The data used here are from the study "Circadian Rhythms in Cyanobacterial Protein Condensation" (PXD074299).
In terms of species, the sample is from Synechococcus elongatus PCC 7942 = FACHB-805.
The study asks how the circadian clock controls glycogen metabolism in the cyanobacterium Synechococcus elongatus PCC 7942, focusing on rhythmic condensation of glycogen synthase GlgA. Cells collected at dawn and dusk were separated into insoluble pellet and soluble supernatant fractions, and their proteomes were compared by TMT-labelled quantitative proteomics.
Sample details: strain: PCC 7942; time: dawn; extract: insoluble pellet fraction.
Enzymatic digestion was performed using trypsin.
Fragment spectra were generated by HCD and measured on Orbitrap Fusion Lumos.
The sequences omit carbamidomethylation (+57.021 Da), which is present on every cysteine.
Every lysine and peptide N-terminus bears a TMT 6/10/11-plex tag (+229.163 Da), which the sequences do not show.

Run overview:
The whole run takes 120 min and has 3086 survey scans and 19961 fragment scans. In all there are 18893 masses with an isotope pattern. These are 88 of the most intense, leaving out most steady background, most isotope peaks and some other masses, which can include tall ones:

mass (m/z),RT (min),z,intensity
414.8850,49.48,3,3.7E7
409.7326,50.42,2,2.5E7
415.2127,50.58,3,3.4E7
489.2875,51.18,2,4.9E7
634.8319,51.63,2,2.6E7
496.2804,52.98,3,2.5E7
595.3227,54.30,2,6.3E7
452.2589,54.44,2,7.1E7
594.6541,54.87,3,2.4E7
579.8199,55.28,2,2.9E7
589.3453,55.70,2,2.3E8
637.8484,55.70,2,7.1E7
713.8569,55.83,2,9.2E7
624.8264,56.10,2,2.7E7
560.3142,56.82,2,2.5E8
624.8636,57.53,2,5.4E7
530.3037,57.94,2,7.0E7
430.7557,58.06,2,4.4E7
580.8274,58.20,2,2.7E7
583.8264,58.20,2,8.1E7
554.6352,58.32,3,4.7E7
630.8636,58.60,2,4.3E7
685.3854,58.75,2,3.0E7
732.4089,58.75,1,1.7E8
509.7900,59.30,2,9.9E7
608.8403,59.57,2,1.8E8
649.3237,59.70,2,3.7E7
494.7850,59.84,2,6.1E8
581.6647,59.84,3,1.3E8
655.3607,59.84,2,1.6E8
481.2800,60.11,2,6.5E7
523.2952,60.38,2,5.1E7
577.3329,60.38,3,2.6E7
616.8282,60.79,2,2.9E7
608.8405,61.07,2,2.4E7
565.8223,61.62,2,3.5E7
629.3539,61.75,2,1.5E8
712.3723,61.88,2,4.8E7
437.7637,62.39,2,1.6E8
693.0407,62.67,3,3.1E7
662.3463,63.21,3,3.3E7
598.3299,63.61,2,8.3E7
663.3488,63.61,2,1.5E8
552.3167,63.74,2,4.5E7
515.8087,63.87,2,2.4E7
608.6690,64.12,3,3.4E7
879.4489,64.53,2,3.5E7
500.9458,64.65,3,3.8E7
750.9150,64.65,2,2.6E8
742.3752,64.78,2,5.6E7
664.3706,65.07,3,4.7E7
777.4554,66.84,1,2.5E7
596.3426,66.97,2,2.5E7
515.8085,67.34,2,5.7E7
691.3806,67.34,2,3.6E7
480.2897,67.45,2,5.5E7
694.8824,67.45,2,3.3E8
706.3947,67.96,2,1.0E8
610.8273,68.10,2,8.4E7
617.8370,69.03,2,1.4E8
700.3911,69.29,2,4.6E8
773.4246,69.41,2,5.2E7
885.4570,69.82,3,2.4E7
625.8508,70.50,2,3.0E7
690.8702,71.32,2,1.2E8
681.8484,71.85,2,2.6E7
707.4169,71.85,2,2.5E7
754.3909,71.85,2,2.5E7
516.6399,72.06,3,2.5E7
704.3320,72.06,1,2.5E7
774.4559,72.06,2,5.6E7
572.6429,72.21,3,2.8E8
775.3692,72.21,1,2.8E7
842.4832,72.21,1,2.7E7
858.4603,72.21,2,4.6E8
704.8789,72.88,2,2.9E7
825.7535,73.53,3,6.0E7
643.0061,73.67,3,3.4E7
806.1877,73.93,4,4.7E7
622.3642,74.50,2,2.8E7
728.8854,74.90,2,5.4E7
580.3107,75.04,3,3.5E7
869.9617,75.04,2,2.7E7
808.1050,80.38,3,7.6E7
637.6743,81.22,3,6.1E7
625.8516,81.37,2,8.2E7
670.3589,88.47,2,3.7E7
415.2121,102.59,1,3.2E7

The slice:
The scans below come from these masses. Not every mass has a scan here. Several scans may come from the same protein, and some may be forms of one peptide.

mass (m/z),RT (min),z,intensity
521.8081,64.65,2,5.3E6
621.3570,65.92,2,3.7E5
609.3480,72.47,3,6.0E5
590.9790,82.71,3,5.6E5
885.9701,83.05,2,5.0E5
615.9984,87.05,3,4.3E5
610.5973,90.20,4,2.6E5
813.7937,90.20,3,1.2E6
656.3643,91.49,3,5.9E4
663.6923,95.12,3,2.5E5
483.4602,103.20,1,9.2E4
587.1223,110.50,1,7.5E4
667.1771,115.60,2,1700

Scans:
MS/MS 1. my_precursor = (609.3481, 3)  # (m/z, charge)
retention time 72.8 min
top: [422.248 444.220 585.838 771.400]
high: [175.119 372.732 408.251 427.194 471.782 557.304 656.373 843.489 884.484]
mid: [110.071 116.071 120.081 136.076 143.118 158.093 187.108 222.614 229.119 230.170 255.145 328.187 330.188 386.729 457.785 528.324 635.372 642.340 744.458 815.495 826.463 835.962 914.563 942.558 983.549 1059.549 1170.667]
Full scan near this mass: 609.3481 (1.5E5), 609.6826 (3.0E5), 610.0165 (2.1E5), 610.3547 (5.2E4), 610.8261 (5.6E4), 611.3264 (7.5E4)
Fragment ions: y1-NH3 = 158.09; y1 = 175.12; y4(2+) = 222.61; int(ID) = 229.12; intact tag = 230.17; int(VID) = 328.19; b4(2+) = 330.19; b5(2+) = 386.73; b6(2+) = 422.25; y4-NH3 = 427.19; y4 = 444.22; b7(2+) = 471.78; b8(2+) = 528.32; y5 = 557.30; b9(2+) = 585.84; b10(2+) = 635.37; b4-NH3 = 642.34; y6 = 656.37; y7 = 771.40; a6 = 815.50; b14(2+) = 826.46; b6 = 843.49; y8 = 884.48; a7 = 914.56; b7 = 942.56; y9 = 983.55; b9 = 1170.67
Possible peptides:
* RSEGIAVIDVLPGDR [99%]
Protein: UvrABC system protein A (uvrA, Q31PZ0)

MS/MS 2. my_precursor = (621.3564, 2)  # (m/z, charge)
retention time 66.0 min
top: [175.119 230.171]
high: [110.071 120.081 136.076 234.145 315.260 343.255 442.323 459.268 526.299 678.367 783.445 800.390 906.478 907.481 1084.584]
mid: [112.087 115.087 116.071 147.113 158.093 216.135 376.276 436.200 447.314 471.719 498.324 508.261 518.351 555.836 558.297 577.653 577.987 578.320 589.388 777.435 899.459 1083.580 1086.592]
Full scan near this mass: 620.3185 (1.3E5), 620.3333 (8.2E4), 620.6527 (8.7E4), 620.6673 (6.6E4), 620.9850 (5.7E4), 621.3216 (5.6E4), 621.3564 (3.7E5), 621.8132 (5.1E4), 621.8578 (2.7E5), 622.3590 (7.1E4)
Fragment ions: Imm-R-NH3 = 112.09; y1-NH3 = 158.09; y1 = 175.12; intact tag = 230.17; a1 = 315.26; b1 = 343.26; b2 = 442.32; y4 = 459.27; b5 = 783.45; y7 = 800.39; y8 = 899.46
Possible peptides:
* IVPEDLNGR [99%]
Protein: magnesium chelatase (Synpcc7942_2137, Q31LA2)

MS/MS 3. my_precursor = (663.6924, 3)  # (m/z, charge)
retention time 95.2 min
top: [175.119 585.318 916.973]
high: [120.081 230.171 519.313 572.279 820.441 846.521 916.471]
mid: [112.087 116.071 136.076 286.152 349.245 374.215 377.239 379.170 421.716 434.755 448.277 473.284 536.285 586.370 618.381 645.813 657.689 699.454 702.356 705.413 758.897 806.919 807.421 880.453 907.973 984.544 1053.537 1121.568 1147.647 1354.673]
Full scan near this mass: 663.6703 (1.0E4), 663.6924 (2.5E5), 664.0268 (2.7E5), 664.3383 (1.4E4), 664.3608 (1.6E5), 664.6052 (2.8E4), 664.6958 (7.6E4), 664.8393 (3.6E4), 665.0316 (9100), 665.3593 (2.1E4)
Fragment ions: Imm-R-NH3 = 112.09; Imm-F = 120.08; y1 = 175.12; intact tag = 230.17; y2-NH3 = 286.15; a1 = 349.25; y3 = 374.22; b1 = 377.24; b2 = 448.28; y4 = 473.28; b3 = 519.31; y10(2+) = 585.32; y5 = 586.37; b4 = 618.38; precursor-H2O(3+) = 657.69; y6 = 699.45; b5 = 705.41; y15(2+) = 806.92; y15(2+)+i = 807.42; b6 = 820.44; y7 = 846.52; y9-NH3 = 1053.54; y12-NH3 = 1354.67
Possible peptides:
* FAAVSDVSDFLLVAQR + a sodium ion in place of a proton (+21.982 Da) (site open) [90%]
Protein: Nif11 domain-containing protein (Synpcc7942_2366, Q31KM3)

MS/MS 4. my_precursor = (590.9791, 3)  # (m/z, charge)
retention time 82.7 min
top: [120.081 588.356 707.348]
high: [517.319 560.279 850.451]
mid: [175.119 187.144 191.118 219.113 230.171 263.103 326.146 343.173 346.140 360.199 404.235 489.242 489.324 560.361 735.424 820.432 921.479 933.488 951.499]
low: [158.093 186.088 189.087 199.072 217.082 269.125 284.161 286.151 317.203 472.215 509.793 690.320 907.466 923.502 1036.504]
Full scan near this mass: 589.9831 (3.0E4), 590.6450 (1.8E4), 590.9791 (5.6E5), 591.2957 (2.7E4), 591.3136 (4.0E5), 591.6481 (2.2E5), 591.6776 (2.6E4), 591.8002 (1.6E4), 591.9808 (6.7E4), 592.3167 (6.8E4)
Fragment ions: Imm-F = 120.08; y1-NH3 = 158.09; y1 = 175.12; int(GQ) = 186.09; int(DT-CO) = 189.09; int(AF-CO) = 191.12; int(DT-H2O) = 199.07; int(DT) = 217.08; int(AF) = 219.11; intact tag = 230.17; int(FD) = 263.10; y2-NH3 = 286.15; b1 = 317.20; y3-NH3 = 343.17; y3 = 360.20; b2 = 404.24; y4-NH3 = 472.22; y4 = 489.24; a3 = 489.32; b3 = 517.32; y5 = 560.28; a4 = 560.36; b4 = 588.36; y6-NH3 = 690.32; y6 = 707.35; b5 = 735.42; y7 = 820.43; b6 = 850.45; y8 = 921.48; a7 = 923.50; b7-H2O = 933.49; b7 = 951.50; y9 = 1036.50
Possible peptides:
* SSLAFDTIFAEGQR [99%]
Protein: UvrABC system protein A (uvrA, Q31PZ0)

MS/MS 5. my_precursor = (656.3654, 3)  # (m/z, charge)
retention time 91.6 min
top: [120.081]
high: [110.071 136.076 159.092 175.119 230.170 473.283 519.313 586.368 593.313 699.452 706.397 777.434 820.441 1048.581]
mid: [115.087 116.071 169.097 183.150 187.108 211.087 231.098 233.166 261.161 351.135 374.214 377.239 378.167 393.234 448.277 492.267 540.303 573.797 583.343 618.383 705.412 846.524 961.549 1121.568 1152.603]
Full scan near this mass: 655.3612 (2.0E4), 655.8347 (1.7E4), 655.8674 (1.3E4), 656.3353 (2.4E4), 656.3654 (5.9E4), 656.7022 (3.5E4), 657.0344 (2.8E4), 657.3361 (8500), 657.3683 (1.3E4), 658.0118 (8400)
Relative to scan 3, the neutral mass is about 21.98 Da lighter. The peaks in common include scan 3's b5, b6, y1, y3, y4, y5, y6 and y7.
Fragment ions: Imm-F = 120.08; int(VS-H2O) = 169.10; y1 = 175.12; int(VS) = 187.11; intact tag = 230.17; int(FL-CO) = 233.17; int(FL) = 261.16; y3 = 374.21; b1 = 377.24; b2 = 448.28; y4 = 473.28; b3 = 519.31; y5 = 586.37; b4 = 618.38; y6 = 699.45; b5 = 705.41; b6 = 820.44; y7 = 846.52; y8 = 961.55; y9 = 1048.58; b9 = 1121.57
Possible peptides:
* FAAVSDVSDFLLVAQR [99%]
Protein: Nif11 domain-containing protein (Synpcc7942_2366, Q31KM3)

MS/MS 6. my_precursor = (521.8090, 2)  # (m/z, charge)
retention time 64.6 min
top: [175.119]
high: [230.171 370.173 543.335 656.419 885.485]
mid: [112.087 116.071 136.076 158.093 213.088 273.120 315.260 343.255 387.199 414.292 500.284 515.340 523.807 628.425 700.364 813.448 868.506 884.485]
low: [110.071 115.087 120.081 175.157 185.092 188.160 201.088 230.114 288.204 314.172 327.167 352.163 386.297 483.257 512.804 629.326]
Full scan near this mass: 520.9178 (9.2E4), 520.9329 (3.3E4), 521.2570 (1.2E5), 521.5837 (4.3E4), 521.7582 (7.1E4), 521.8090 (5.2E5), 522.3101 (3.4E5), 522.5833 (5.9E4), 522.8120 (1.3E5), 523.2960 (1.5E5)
Fragment ions: Imm-R-NH3 = 112.09; y1-NH3 = 158.09; y1 = 175.12; int(PD-CO) = 185.09; int(AE) = 201.09; int(PD) = 213.09; intact tag = 230.17; y2-NH3 = 273.12; int(AEL) = 314.17; a1 = 315.26; b1 = 343.26; y3-NH3 = 370.17; a2 = 386.30; y3 = 387.20; b2 = 414.29; y4-NH3 = 483.26; y4 = 500.28; precursor-H2O(2+) = 512.80; a3 = 515.34; b3 = 543.34; a4 = 628.43; y5 = 629.33; b4 = 656.42; y6 = 700.36; b6 = 868.51
Possible peptides:
* LAELPDR [99%]
Protein: UvrABC system protein A (uvrA, Q31PZ0)

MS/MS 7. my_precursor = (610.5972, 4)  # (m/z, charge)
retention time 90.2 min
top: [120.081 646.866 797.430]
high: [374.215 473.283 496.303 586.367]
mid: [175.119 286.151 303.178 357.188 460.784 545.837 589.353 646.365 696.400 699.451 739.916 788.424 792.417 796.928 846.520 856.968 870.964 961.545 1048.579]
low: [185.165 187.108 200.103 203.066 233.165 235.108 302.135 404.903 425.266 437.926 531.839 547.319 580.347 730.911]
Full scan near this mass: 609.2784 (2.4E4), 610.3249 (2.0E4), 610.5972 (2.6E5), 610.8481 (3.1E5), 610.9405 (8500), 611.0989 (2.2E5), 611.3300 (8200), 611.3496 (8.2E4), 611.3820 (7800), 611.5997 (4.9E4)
Against scan 5, this peptide measures about 472.29 Da heavier. The peaks in common include that scan's y1, y3, y4, y5, y6, y7, y8 and y9.
Fragment ions: Imm-F = 120.08; y1 = 175.12; int(VS) = 187.11; int(AQ) = 200.10; int(SD) = 203.07; y2-NH3 = 286.15; int(VSD) = 302.14; y2 = 303.18; y3-NH3 = 357.19; y3 = 374.22; b3(2+) = 425.27; b4(2+) = 460.78; y4 = 473.28; b5(2+) = 496.30; b6(2+) = 545.84; b7-H2O(2+) = 580.35; y5 = 586.37; b7(2+) = 589.35; b8(2+) = 646.87; b9(2+) = 696.40; y6 = 699.45; b10-H2O(2+) = 730.91; b10(2+) = 739.92; b11-H2O(2+) = 788.42; b11(2+) = 797.43; y7 = 846.52; b12(2+) = 870.96; y8 = 961.55; y9 = 1048.58
Possible peptides:
* DKFAAVSDVSDFLLVAQR [99%]
Protein: Nif11 domain-containing protein (Synpcc7942_2366, Q31KM3)

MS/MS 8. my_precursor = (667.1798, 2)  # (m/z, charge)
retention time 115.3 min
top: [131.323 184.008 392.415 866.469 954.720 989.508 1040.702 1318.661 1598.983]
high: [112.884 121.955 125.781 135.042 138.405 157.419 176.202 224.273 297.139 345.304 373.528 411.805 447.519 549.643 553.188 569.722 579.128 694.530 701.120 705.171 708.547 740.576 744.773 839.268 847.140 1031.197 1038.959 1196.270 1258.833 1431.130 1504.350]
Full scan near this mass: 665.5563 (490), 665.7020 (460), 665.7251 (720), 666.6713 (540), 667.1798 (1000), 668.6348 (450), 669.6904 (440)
Fragment ions: -
Possible peptides: unassigned

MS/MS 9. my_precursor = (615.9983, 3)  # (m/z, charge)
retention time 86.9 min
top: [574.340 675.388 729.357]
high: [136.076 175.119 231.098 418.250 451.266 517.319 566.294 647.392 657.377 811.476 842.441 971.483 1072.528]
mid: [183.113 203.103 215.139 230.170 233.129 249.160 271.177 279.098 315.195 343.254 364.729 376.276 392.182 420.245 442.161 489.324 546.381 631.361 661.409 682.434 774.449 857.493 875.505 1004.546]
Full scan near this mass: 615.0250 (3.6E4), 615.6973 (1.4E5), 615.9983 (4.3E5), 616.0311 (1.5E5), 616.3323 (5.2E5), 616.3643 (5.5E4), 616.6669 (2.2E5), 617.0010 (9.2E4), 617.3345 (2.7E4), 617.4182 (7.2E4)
Fragment ions: Imm-Y = 136.08; y1 = 175.12; int(TE-CO) = 203.10; intact tag = 230.17; int(TE) = 231.10; y2-NH3 = 271.18; int(YD) = 279.10; int(IYD) = 392.18; b2 = 418.25; int(YDY) = 442.16; y3 = 451.27; a3 = 489.32; b3 = 517.32; y4 = 566.29; b4 = 574.34; a5 = 647.39; b5-H2O = 657.38; b5 = 675.39; y5 = 729.36; b6 = 774.45; y6 = 842.44; b7-H2O = 857.49; b7 = 875.51; y7 = 971.48; b8 = 1004.55; y8 = 1072.53
Possible peptides:
* STVGTVTEIYDYLR [99%]
Protein: UvrABC system protein A (uvrA, Q31PZ0)

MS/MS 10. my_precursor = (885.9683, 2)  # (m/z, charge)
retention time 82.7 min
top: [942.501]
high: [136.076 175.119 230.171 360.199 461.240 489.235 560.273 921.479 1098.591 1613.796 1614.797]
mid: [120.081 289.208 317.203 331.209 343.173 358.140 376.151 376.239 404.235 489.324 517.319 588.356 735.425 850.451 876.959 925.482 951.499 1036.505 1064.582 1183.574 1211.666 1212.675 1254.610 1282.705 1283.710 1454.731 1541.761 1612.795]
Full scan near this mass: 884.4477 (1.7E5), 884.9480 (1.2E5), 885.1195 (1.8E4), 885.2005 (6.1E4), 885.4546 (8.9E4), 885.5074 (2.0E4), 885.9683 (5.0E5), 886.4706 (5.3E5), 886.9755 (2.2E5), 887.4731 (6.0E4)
The same neutral mass as scan 4, in a different charge state and at about the same time. Recurring here: scan 4's b4, b5, b6, b7, y1, y3, y8 and y9.
Fragment ions: Imm-F = 120.08; y1 = 175.12; intact tag = 230.17; a1 = 289.21; b1 = 317.20; y3-NH3 = 343.17; y3 = 360.20; a2 = 376.24; b2 = 404.24; y8(2+) = 461.24; a3 = 489.32; b3 = 517.32; b4 = 588.36; b5 = 735.43; b6 = 850.45; precursor-H2O(2+) = 876.96; y8 = 921.48; b7 = 951.50; y9 = 1036.51; b8 = 1064.58; y10 = 1183.57; y11 = 1254.61; y13 = 1454.73
Possible peptides:
* SSLAFDTIFAEGQR [99%]
Protein: UvrABC system protein A (uvrA, Q31PZ0)

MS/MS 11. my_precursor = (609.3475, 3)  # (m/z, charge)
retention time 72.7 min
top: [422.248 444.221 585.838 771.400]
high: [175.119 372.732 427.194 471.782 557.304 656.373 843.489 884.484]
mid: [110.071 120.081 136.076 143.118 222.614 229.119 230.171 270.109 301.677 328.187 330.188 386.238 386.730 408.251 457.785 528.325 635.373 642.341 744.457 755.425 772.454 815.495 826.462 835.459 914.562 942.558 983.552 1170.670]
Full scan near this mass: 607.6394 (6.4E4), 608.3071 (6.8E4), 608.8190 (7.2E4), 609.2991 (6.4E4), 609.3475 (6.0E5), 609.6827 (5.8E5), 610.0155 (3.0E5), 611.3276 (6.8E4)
Same precursor as scan 1 and at about the same time. Shared peaks include scan 1's y1, y4, y4(2+), y5, y6, y7, y8 and y9.
Fragment ions: y1 = 175.12; y4(2+) = 222.61; int(ID) = 229.12; intact tag = 230.17; int(PGD) = 270.11; b3(2+) = 301.68; int(VID) = 328.19; b4(2+) = 330.19; b5(2+) = 386.73; b6(2+) = 422.25; y4-NH3 = 427.19; y4 = 444.22; b7(2+) = 471.78; b8(2+) = 528.33; y5 = 557.30; b9(2+) = 585.84; b10(2+) = 635.37; b4-NH3 = 642.34; y6 = 656.37; a5 = 744.46; b5-NH3 = 755.43; y7 = 771.40; b5 = 772.45; a6 = 815.50; b14(2+) = 826.46; b6 = 843.49; y8 = 884.48; a7 = 914.56; b7 = 942.56; y9 = 983.55; b9 = 1170.67
Possible peptides:
* RSEGIAVIDVLPGDR [99%]
Protein: UvrABC system protein A (uvrA, Q31PZ0)

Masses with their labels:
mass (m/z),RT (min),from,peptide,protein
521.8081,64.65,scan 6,LAELPDR,uvrA
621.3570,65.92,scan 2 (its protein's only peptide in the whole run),IVPEDLNGR,magnesium chelatase (Q31LA2) (rests on one peptide)
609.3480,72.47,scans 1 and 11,RSEGIAVIDVLPGDR,uvrA
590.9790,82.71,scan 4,SSLAFDTIFAEGQR,uvrA
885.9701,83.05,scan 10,SSLAFDTIFAEGQR,uvrA
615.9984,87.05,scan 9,STVGTVTEIYDYLR,uvrA
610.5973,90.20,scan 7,DKFAAVSDVSDFLLVAQR,Nif11 domain-containing protein (Q31KM3)
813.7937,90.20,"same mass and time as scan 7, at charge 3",DKFAAVSDVSDFLLVAQR,Nif11 domain-containing protein (Q31KM3)
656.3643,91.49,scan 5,FAAVSDVSDFLLVAQR,Nif11 domain-containing protein (Q31KM3)
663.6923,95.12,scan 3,FAAVSDVSDFLLVAQR with a sodium ion in place of a proton (+21.982 Da) (unlocalised),Nif11 domain-containing protein (Q31KM3)
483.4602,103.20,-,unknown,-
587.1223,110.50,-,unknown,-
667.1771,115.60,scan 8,unknown,-

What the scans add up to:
- Scans 1, 4, 6, 9, 10 and 11: 4 peptides of UvrABC system protein A (uvrA, Q31PZ0). These scans cover residues 62-75, 120-133, 163-169 and 251-265 of its 1003 residues.
- Scans 3, 5 and 7: 2 peptides of Nif11 domain-containing protein (Synpcc7942_2366, Q31KM3). These scans cover residues 21-38 of its 92 residues.